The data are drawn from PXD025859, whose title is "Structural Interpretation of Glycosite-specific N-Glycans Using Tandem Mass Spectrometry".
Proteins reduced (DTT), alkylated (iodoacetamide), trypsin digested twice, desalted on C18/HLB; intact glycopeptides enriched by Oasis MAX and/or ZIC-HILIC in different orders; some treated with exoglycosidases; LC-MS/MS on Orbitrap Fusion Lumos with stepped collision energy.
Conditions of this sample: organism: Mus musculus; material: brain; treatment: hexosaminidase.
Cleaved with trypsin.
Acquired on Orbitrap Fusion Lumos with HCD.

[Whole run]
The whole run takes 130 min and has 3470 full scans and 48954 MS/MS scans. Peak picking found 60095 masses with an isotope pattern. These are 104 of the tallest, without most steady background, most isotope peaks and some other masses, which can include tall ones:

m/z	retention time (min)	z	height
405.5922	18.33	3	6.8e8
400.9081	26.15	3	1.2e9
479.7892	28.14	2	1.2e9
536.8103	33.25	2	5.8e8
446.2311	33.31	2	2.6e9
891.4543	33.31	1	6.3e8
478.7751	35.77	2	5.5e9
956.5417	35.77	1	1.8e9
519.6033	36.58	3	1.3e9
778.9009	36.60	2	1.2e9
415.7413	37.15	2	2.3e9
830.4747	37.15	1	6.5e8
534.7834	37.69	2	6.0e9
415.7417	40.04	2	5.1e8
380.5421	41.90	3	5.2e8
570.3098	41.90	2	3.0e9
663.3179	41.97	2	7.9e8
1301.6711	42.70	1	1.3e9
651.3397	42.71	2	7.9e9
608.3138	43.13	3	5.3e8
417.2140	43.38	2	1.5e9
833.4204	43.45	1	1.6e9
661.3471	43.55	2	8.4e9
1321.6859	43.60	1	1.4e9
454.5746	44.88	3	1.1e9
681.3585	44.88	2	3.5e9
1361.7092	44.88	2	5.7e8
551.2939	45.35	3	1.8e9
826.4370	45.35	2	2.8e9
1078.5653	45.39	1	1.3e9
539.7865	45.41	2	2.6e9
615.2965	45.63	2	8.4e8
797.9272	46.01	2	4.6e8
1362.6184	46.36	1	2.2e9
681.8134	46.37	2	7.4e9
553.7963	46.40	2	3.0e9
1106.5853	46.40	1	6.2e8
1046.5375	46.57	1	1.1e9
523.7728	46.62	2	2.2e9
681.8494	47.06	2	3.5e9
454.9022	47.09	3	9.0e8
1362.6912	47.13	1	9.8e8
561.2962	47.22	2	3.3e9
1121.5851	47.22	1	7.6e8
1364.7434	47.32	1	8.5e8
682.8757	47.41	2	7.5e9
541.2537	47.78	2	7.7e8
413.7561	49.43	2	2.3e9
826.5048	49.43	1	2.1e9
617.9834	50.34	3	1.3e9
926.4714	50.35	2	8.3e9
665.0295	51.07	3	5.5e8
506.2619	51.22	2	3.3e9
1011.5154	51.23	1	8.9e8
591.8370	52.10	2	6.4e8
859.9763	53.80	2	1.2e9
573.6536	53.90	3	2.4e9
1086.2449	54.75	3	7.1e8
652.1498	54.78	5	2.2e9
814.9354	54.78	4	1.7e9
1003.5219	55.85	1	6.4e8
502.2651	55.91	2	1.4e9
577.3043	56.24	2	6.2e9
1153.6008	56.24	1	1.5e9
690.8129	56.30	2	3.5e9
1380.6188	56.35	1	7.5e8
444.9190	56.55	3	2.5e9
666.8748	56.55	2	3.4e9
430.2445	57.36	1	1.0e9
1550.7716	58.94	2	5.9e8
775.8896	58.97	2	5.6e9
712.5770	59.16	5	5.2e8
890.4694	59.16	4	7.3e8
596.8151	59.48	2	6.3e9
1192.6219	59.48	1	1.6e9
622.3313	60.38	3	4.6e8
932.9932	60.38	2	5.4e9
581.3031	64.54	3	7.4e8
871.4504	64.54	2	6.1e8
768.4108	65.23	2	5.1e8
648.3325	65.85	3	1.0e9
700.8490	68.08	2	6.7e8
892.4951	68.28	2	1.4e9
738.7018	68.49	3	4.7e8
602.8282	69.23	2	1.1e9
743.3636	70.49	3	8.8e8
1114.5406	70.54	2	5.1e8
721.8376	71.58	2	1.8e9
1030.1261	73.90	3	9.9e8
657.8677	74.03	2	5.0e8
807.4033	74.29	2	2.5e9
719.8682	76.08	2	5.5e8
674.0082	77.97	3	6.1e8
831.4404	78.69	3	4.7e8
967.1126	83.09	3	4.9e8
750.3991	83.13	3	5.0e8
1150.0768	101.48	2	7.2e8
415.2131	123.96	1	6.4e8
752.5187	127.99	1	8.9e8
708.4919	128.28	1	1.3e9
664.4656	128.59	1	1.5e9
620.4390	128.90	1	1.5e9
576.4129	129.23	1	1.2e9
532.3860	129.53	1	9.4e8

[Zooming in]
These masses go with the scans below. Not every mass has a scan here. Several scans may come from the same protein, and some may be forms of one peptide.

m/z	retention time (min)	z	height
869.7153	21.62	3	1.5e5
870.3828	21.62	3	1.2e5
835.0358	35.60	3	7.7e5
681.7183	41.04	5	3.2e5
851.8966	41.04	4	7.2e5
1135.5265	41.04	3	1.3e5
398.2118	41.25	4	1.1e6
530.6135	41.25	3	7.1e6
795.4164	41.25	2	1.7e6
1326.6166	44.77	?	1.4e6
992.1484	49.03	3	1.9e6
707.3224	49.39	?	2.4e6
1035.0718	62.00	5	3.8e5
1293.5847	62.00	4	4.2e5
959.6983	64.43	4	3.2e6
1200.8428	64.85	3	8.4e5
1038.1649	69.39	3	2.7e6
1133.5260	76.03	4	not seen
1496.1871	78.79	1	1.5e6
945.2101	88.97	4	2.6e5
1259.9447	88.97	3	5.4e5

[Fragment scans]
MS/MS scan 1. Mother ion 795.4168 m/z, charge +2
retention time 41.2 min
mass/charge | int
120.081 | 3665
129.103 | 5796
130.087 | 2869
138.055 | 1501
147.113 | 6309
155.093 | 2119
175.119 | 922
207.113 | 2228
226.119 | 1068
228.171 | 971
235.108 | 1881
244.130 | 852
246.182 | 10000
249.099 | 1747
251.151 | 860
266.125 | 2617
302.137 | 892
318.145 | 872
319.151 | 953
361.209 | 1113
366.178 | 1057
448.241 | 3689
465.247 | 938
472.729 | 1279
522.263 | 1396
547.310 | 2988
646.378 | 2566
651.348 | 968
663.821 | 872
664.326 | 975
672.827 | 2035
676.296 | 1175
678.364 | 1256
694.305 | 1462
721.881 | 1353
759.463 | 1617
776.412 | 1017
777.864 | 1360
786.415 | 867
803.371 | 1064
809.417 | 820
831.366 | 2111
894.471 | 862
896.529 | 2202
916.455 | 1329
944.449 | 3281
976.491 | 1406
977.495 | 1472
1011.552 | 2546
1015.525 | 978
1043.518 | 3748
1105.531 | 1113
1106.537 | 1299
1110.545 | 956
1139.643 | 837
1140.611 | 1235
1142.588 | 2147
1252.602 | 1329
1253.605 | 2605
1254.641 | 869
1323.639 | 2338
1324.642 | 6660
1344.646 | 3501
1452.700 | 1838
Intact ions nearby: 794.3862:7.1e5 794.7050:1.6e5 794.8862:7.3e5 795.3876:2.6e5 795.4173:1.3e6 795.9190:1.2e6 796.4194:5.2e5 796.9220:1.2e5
Peptide call: FSTDKDHLVVSDVK, 99%
Fragment annotation:
Imm-F 120.08
y1-H2O 129.10
y1-NH3 130.09
y1 147.11
a2 207.11
y2-H2O 228.17
b2 235.11
int DK 244.13
y2 246.18
int HL 251.15
int VSD 302.14
b3-H2O 318.15
y3 361.21
int DHL 366.18
y4 448.24
int DHLV 465.25
b8^2+ 472.73
b9^2+ 522.26
y5 547.31
y6 646.38
b12-H2O^2+ 663.82
b12-H2O^2+ 13C 664.33
b12^2+ 672.83
b6-H2O 676.30
y12^2+ 678.36
b6 694.31
y13^2+ 721.88
y7 759.46
parent-H2O^2+ 786.42
a7 803.37
b7 831.37
y8 896.53
a8 916.46
b8 944.45
y9 1011.55
a9 1015.53
b9 1043.52
y10 1139.64
b10 1142.59
b12 1344.65

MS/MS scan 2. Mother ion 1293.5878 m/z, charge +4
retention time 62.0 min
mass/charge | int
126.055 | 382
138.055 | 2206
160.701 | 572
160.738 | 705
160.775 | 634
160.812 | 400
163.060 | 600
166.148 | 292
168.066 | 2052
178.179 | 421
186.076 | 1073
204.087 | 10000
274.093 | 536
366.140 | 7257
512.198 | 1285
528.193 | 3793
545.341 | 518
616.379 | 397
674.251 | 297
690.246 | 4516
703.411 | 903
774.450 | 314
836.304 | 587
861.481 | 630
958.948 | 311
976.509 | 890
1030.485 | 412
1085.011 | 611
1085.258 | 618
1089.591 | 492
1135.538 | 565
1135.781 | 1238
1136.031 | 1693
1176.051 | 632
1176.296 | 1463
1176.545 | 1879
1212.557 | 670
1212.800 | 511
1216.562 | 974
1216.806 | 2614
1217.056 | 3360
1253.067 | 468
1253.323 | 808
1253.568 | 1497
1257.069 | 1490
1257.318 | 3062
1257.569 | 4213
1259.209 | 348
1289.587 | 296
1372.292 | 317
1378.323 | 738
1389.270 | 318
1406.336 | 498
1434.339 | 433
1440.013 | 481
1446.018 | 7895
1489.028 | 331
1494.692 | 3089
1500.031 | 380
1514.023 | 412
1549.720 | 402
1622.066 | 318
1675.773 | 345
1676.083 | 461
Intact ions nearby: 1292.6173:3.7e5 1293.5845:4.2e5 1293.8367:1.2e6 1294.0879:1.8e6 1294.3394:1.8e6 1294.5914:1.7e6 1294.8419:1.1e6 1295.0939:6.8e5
Peptide call: FSTDKDHLVVSDVKDDDGGTYTC[Carbamidomethyl]TANTTLDSASASAVLR with an N-glycan of about 1038 Da, composition not settled, 90%
Fragment annotation:
HexNAc fragment oxonium 138.06
HexNAc-2H2O oxonium 168.07
HexNAc-H2O oxonium 186.08
HexNAc oxonium 204.09
HexHexNAc oxonium 366.14
HexHexNAcFuc oxonium 512.20
Hex2HexNAc oxonium 528.19
y5 545.34
y6 616.38
y7 703.41
y8 774.45
y9 861.48
b17^2+ 958.95
y10 976.51
y11 1089.59
Y2^4+ 1135.54
Y2^4+ 13C 1135.78
Y2^4+ 13C2 1136.03
Y3^4+ 1176.05
Y3^4+ 13C 1176.30
Y3^4+ 13C2 1176.55
Y4^4+ 1216.56
Y4^4+ 13C 1216.81
Y4^4+ 13C2 1217.06
Y5^4+ 1257.07
Y5^4+ 13C 1257.32
Y5^4+ 13C2 1257.57
Y0^3+ 1378.32
Y1^3+ 1446.02
Y1+Fuc^3+ 1494.69

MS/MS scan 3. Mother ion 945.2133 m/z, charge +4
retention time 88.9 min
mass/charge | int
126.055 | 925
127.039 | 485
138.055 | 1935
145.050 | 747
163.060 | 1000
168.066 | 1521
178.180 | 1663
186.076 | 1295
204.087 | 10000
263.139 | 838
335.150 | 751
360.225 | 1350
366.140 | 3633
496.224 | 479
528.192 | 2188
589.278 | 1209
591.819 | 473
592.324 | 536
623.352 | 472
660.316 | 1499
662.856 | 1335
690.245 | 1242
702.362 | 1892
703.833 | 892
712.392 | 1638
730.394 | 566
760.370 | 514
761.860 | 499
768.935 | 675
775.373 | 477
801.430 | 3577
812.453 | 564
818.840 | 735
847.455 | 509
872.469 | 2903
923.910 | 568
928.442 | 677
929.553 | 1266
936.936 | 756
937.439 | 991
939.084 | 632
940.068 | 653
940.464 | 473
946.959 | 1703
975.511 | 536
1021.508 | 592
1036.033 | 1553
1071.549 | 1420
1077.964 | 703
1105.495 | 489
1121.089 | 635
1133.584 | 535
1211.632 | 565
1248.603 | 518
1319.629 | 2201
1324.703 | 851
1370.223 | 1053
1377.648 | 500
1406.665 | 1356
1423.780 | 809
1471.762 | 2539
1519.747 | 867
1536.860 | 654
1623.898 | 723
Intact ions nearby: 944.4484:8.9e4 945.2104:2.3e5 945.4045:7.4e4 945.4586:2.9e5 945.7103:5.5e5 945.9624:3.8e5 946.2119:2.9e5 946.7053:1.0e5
Peptide call: AAPYWIVAPQNLVLSPGENGTLIC[Carbamidomethyl]R, glycosylated (about 1038 Da of glycan, composition uncertain), 90%
Fragment annotation:
HexNAc fragment oxonium 138.06
HexNAc-2H2O oxonium 168.07
HexNAc-H2O oxonium 186.08
HexNAc oxonium 204.09
y2 335.15
HexHexNAc oxonium 366.14
Hex2HexNAc oxonium 528.19
b5 589.28
b6 702.36
int PYWIVA 730.39
b7 801.43
b8 872.47
b11 1211.63
b12 1324.70
Y0^2+ 1370.22
b13 1423.78
Y1^2+ 1471.76
b14 1536.86
b15 1623.90

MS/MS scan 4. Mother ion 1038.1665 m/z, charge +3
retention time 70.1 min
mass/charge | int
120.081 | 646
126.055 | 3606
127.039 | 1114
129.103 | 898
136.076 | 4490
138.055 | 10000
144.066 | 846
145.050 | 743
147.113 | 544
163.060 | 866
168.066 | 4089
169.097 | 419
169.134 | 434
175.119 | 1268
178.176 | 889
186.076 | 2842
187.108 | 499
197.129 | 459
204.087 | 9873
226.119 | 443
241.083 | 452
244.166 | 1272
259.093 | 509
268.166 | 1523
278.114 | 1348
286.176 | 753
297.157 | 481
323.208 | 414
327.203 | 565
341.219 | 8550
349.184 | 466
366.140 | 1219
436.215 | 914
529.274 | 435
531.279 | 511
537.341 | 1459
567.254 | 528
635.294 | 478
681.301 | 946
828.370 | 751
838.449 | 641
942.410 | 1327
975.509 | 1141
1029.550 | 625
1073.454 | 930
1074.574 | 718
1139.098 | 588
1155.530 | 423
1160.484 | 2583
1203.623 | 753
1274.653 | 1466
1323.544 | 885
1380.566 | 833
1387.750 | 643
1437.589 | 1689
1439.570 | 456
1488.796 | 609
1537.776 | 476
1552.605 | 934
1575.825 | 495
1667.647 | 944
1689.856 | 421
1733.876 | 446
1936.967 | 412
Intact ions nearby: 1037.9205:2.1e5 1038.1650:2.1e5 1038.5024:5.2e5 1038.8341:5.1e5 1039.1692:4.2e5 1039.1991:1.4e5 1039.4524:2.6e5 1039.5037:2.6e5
Peptide call: unassigned

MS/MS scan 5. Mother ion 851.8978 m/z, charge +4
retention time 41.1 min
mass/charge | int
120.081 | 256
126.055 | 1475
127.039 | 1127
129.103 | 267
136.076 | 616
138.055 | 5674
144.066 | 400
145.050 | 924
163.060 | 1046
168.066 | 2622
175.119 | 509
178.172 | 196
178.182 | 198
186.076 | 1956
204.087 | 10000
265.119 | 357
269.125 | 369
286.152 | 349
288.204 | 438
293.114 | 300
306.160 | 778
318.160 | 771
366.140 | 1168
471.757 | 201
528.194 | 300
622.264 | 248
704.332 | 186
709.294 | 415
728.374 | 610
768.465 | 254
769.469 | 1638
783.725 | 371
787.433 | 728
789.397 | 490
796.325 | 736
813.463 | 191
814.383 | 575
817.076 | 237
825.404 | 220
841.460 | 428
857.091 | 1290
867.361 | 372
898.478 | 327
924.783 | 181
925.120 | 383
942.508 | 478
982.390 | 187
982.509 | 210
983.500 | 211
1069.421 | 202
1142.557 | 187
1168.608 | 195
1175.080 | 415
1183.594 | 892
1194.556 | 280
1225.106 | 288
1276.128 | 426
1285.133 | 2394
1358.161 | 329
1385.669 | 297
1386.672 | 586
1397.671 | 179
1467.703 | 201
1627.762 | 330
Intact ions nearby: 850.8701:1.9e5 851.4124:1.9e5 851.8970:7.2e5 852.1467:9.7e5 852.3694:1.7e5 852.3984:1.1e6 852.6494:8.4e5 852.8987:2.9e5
Peptide call: ERPPTFLTPEGN[Glycan:HexNAc2Hex3Fuc1]ESHKEELR, 90%
Fragment annotation:
Imm-F 120.08
HexNAc fragment oxonium 138.06
HexNAc fragment oxonium 144.07
HexNAc-2H2O oxonium 168.07
y1 175.12
HexNAc-H2O oxonium 186.08
HexNAc oxonium 204.09
b2-NH3 269.13
b2 286.15
y2 288.20
HexHexNAc oxonium 366.14
b8^2+ 471.76
Hex2HexNAc oxonium 528.19
y12-NH3^2+ 704.33
b6 728.37
Y0^3+ 789.40
a7 813.46
b7 841.46
Y1^3+ 857.09
y7 898.48
Y2^3+ 924.78
Y2^3+ 13C 925.12
b8 942.51
b10 1168.61
Y0^2+ 1183.59
Y1^2+ 1285.13
Y1+Fuc^2+ 1358.16
Y2^2+ 1386.67
Y3^2+ 1467.70

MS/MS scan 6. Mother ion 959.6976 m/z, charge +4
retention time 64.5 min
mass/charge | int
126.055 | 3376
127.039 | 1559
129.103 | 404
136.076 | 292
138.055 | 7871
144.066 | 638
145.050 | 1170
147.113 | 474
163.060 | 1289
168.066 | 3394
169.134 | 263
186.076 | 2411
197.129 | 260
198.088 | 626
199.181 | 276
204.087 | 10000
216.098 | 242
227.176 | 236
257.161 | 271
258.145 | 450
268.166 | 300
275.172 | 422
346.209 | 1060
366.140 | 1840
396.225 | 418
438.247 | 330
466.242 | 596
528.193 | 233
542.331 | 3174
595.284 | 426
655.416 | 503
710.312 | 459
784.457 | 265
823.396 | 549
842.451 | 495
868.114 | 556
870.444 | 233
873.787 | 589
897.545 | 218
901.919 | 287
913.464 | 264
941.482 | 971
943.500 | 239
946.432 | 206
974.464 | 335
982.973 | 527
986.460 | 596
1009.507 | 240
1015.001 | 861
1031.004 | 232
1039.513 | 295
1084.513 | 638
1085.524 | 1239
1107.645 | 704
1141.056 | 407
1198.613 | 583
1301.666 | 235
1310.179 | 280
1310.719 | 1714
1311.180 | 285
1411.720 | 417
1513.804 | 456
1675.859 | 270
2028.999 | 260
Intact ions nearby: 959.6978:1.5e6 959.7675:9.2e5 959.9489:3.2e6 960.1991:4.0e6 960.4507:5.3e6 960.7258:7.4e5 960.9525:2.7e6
Peptide call: GSALHEDIYVLHDN[Glycan:HexNAc2Hex5]GTLEIPVAQK, 90%
Fragment annotation:
y1-H2O 129.10
Imm-Y 136.08
HexNAc fragment oxonium 138.06
HexNAc fragment oxonium 144.07
y1 147.11
HexNAc-2H2O oxonium 168.07
int PV-CO 169.13
HexNAc-H2O oxonium 186.08
int PV 197.13
b3-H2O 198.09
HexNAc oxonium 204.09
b3 216.10
y2-H2O 257.16
y2-NH3 258.15
int PVA 268.17
y2 275.17
y3 346.21
HexHexNAc oxonium 366.14
int PVAQ 396.23
a5 438.25
b5 466.24
Hex2HexNAc oxonium 528.19
y5 542.33
b6 595.28
y6 655.42
b7 710.31
y7 784.46
b8 823.40
Y0^3+ 873.79
y8 897.55
Y1^3+ 941.48
b18-NH3^2+ 974.46
b18^2+ 982.97
b9 986.46
b19-NH3^2+ 1031.00
b19^2+ 1039.51
b10 1085.52
b11 1198.61
Y0^2+ 1310.18
Y1^2+ 1411.72

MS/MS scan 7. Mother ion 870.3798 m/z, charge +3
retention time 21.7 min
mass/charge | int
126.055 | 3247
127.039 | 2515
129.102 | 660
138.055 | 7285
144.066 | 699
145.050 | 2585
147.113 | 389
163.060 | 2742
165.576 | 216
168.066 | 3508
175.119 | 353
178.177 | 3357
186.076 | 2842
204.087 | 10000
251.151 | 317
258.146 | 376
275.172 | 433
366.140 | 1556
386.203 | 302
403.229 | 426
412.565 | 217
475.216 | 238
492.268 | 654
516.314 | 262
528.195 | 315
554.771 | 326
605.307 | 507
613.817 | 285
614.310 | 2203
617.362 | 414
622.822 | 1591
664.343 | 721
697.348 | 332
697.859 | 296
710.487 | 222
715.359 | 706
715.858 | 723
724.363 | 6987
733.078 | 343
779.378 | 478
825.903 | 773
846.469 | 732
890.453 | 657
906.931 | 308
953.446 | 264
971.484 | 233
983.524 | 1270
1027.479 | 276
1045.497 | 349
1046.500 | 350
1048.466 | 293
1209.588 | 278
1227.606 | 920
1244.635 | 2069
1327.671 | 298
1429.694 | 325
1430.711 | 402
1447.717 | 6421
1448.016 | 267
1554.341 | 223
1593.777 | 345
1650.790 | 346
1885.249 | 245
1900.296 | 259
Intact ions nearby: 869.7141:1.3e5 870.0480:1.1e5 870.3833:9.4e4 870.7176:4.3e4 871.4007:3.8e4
Peptide call: FN[Glycan:HexNAc2Hex5Fuc1]HTQTIQQK as its M+2 isotope, 90%
Fragment annotation:
y1-H2O 129.10
HexNAc fragment oxonium 138.06
HexNAc fragment oxonium 144.07
y1 147.11
HexNAc-2H2O oxonium 168.07
HexNAc-H2O oxonium 186.08
HexNAc oxonium 204.09
y2-NH3 258.15
y2 275.17
HexHexNAc oxonium 366.14
y3-NH3 386.20
y3 403.23
y8^2+ 492.27
y4 516.31
Hex2HexNAc oxonium 528.20
y5 617.36
Y0^2+ 622.82
Y1^2+ 724.36
Y2^2+ 825.90
y7 846.47
Y3^2+ 906.93
b8-NH3 953.45
y8 983.52
Y0 1244.64
Y1 1447.72
Y1+Fuc 1593.78
Y2 1650.79

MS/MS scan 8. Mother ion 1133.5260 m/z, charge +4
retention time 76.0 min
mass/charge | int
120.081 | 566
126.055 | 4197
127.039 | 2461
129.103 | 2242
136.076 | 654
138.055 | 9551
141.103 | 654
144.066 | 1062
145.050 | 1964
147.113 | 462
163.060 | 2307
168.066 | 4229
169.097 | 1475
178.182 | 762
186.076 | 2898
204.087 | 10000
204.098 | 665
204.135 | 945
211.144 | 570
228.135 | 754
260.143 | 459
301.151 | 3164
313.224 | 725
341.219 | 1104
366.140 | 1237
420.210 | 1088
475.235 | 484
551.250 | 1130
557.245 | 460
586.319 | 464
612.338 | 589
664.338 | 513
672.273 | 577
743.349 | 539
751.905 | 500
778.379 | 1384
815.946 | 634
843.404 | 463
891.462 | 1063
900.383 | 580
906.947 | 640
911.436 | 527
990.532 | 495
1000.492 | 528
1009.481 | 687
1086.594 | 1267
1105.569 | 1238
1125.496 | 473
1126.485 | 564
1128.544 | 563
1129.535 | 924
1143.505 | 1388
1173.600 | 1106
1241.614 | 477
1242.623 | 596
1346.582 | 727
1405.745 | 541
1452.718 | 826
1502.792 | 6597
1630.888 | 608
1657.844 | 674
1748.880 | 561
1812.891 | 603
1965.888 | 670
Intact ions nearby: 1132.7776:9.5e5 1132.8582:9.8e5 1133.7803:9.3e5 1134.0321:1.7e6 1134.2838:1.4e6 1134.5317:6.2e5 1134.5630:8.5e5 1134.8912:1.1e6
Peptide call: no peptide assigned

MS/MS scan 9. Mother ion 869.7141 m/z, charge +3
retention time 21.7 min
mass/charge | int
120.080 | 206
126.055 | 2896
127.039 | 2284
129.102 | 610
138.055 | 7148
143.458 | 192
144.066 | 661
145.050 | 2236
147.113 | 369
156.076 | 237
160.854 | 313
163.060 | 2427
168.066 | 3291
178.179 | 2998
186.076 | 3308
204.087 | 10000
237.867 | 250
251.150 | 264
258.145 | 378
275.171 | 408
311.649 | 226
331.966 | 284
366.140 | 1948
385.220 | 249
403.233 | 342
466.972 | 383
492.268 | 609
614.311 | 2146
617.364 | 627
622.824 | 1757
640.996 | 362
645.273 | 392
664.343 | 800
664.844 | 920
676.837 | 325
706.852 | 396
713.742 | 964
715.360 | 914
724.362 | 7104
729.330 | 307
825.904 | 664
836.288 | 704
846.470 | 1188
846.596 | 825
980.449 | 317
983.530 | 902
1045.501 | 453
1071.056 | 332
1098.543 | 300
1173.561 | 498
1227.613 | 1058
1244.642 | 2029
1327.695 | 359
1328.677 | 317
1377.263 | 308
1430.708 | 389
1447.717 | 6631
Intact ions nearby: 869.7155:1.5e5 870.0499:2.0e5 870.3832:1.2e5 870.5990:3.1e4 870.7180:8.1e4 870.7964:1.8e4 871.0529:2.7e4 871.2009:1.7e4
Peptide call: FNHTQTIQQK, glycosylated (about 1362 Da of glycan, composition uncertain), 90%
Fragment annotation:
Imm-F 120.08
y1-H2O 129.10
HexNAc fragment oxonium 138.06
HexNAc fragment oxonium 144.07
y1 147.11
HexNAc-2H2O oxonium 168.07
HexNAc-H2O oxonium 186.08
HexNAc oxonium 204.09
y2-NH3 258.15
y2 275.17
HexHexNAc oxonium 366.14
y3-H2O 385.22
y3 403.23
y8^2+ 492.27
y5 617.36
Y0^2+ 622.82
Y1^2+ 724.36
b6 729.33
Y2^2+ 825.90
y7 846.47
y8 983.53
b9 1098.54
Y0 1244.64
Y1 1447.72

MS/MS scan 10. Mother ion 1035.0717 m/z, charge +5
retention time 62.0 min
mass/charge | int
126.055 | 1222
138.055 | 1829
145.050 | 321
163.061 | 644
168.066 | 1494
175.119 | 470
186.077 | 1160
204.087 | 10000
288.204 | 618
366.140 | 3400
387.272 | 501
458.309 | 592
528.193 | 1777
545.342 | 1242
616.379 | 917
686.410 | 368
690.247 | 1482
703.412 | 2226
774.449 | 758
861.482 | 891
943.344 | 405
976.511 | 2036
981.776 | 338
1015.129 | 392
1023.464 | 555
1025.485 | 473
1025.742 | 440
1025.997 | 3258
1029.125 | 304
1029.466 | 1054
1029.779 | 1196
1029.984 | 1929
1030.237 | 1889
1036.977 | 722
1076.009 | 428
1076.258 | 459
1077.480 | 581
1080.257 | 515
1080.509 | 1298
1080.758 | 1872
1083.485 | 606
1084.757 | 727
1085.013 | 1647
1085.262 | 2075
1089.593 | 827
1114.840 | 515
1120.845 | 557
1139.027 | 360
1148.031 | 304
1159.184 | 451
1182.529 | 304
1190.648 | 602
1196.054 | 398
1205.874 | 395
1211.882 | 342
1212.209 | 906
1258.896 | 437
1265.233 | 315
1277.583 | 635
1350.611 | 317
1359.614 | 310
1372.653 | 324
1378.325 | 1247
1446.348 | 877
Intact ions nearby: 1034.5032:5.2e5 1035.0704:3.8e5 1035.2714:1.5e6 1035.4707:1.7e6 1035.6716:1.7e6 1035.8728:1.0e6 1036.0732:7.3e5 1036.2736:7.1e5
Peptide call: FSTDKDHLVVSDVKDDDGGTYTC[Carbamidomethyl]TANTTLDSASASAVLR carrying about 1038 Da of N-glycan of unsettled composition, 90%
Fragment annotation:
HexNAc fragment oxonium 138.06
HexNAc-2H2O oxonium 168.07
y1 175.12
HexNAc-H2O oxonium 186.08
HexNAc oxonium 204.09
y2 288.20
HexHexNAc oxonium 366.14
y3 387.27
y4 458.31
Hex2HexNAc oxonium 528.19
y5 545.34
y6 616.38
y7 703.41
y8 774.45
y9 861.48
y10 976.51
b27^3+ 981.78
y21^2+ 1080.51
Y1^4+ 1084.76
Y1^4+ 13C 1085.01
Y1^4+ 13C2 1085.26
y11 1089.59
b21-H2O^2+ 1139.03
b21^2+ 1148.03
y12 1190.65
Y0^3+ 1378.33

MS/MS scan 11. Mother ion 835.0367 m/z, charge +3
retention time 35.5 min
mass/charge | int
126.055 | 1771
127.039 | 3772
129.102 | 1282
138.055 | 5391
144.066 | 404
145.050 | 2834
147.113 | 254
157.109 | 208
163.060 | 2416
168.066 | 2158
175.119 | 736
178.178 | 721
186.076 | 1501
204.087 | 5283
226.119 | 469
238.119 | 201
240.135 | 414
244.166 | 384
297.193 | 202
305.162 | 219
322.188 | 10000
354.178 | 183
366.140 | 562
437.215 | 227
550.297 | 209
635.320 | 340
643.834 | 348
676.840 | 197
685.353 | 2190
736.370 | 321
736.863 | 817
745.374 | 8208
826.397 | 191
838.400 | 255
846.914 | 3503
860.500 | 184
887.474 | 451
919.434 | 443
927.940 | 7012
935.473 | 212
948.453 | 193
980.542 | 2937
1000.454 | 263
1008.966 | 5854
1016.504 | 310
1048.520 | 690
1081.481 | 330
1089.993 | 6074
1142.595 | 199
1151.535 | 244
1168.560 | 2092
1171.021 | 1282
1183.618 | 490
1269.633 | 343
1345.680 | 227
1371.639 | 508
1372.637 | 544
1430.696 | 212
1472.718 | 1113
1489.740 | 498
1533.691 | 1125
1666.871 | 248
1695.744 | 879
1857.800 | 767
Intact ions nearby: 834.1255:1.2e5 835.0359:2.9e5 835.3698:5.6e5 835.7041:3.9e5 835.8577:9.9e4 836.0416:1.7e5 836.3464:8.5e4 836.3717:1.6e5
Peptide call: RN[Glycan:HexNAc2Hex5]ESHLIDFR, 90%
Fragment annotation:
HexNAc fragment oxonium 138.06
HexNAc fragment oxonium 144.07
y1-H2O 157.11
HexNAc-2H2O oxonium 168.07
y1 175.12
HexNAc-H2O oxonium 186.08
HexNAc oxonium 204.09
y2-NH3 305.16
y2 322.19
HexHexNAc oxonium 366.14
y3 437.22
y4 550.30
Y0^2+ 643.83
Y1^2+ 745.37
Y2^2+ 846.91
y7 887.47
Y3^2+ 927.94
b8-NH3 948.45
Y4^2+ 1008.97
Y5^2+ 1089.99
Y1 1489.74

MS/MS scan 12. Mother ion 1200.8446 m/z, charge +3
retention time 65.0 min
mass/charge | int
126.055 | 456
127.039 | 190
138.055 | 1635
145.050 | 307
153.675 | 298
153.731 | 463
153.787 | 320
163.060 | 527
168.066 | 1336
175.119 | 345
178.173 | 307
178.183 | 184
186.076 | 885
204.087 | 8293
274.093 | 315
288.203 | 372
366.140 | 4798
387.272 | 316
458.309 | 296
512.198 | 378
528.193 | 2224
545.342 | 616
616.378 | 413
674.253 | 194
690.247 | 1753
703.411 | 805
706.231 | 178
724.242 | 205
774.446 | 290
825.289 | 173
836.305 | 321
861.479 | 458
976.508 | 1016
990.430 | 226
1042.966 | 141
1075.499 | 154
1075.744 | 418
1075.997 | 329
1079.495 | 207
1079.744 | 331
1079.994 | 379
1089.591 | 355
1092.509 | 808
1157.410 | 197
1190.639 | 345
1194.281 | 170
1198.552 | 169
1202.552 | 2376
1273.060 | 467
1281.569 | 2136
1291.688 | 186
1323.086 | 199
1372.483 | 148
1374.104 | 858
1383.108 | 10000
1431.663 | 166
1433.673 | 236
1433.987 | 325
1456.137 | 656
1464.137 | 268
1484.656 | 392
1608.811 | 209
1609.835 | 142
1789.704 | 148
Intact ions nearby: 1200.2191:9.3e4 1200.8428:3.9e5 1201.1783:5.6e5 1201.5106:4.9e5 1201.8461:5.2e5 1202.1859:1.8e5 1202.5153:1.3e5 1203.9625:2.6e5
Peptide call: DDDGGTYTC[Carbamidomethyl]TAN[Glycan:HexNAc2Hex3Fuc1]TTLDSASASAVLR, 90%
Fragment annotation:
HexNAc fragment oxonium 138.06
HexNAc-2H2O oxonium 168.07
y1 175.12
HexNAc-H2O oxonium 186.08
HexNAc oxonium 204.09
y2 288.20
HexHexNAc oxonium 366.14
y3 387.27
y4 458.31
HexHexNAcFuc oxonium 512.20
Hex2HexNAc oxonium 528.19
y5 545.34
y6 616.38
y7 703.41
b7-H2O 706.23
b7 724.24
y8 774.45
b8 825.29
y9 861.48
y10 976.51
y11 1089.59
b11 1157.41
y12 1190.64
Y0^2+ 1281.57
y13 1291.69
Y1^2+ 1383.11
Y1+Fuc^2+ 1456.14
Y2^2+ 1484.66

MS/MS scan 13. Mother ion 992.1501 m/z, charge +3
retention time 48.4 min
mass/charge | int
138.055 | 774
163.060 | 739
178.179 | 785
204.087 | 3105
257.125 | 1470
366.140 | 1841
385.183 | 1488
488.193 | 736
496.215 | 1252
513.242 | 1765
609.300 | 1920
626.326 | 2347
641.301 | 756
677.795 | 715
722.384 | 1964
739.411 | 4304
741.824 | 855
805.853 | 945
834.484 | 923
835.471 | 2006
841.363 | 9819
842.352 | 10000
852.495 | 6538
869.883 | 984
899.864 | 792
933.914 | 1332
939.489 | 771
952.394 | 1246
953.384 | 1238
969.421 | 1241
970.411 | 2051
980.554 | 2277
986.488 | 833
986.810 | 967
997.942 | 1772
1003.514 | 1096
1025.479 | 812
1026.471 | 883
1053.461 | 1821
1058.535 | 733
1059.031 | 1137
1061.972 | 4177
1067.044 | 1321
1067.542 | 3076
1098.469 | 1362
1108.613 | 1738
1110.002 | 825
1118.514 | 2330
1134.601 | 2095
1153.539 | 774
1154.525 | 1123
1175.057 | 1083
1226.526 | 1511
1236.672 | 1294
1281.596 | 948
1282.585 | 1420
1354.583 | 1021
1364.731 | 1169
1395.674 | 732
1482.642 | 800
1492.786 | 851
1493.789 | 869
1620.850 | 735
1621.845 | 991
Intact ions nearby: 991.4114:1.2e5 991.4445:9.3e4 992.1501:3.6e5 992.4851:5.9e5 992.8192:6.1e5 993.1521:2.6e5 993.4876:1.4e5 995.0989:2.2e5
Peptide call: QQQQLLIQQQQQQQQQQPQQNHMS as its M+1 isotope, 90%
Fragment annotation:
b2 257.13
b3 385.18
y4 488.19
b4-NH3 496.22
b4 513.24
b5-NH3 609.30
b5 626.33
b6-NH3 722.38
b6 739.41
b7-H2O 834.48
b7-NH3 835.47
y7 841.36
b7 852.50
y8-NH3 952.39
y8 969.42
b8 980.55
b9 1108.61
b10 1236.67
b11 1364.73
b12 1492.79
b12 13C 1493.79
b13 1620.85
b13 13C 1621.85

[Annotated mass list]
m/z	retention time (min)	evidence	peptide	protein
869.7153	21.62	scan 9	FNHTQTIQQK plus an N-glycan near 1362 Da; its composition is open	Nrcam (or a close relative)
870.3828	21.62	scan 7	FN[Glycan:HexNAc2Hex5Fuc1]HTQTIQQK as its M+2 isotope	Nrcam (or a close relative)
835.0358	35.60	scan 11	RN[Glycan:HexNAc2Hex5]ESHLIDFR	Ggt7
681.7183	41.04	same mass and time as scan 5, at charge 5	ERPPTFLTPEGN[Glycan:HexNAc2Hex3Fuc1]ESHKEELR	Nrcam
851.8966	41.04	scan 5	ERPPTFLTPEGN[Glycan:HexNAc2Hex3Fuc1]ESHKEELR	Nrcam
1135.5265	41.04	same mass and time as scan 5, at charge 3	ERPPTFLTPEGN[Glycan:HexNAc2Hex3Fuc1]ESHKEELR	Nrcam
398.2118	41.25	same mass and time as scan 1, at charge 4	FSTDKDHLVVSDVK	Nrcam
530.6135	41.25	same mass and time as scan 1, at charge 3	FSTDKDHLVVSDVK	Nrcam
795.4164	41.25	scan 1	FSTDKDHLVVSDVK	Nrcam
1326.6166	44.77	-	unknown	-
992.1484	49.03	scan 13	QQQQLLIQQQQQQQQQQPQQNHMS as its M+1 isotope	Lin7a
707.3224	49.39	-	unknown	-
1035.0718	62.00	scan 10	FSTDKDHLVVSDVKDDDGGTYTC[Carbamidomethyl]TANTTLDSASASAVLR with an N-glycan of about 1038 Da, composition not settled	Nrcam
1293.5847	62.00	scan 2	FSTDKDHLVVSDVKDDDGGTYTC[Carbamidomethyl]TANTTLDSASASAVLR with an N-glycan of about 1038 Da, composition not settled	Nrcam
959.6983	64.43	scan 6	GSALHEDIYVLHDN[Glycan:HexNAc2Hex5]GTLEIPVAQK	Nrcam
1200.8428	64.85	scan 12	DDDGGTYTC[Carbamidomethyl]TAN[Glycan:HexNAc2Hex3Fuc1]TTLDSASASAVLR	Nrcam
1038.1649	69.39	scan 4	unknown	-
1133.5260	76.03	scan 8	unknown	-
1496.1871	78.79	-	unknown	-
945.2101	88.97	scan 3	AAPYWIVAPQNLVLSPGENGTLIC[Carbamidomethyl]R with an N-glycan of about 1038 Da, composition not settled	Nrcam
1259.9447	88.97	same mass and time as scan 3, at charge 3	AAPYWIVAPQNLVLSPGENGTLIC[Carbamidomethyl]R carrying about 1038 Da of N-glycan of unsettled composition	Nrcam

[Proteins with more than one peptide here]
- Scans 1, 2, 3, 5, 6, 7, 9, 10 and 12: 7 peptides of Neuronal cell adhesion molecule (Nrcam, Q810U4). These scans cover residues 216-225, 259-278, 353-377, 488-511 and 588-626 of its 1256 residues. 1 of the peptides could also come from a close relative.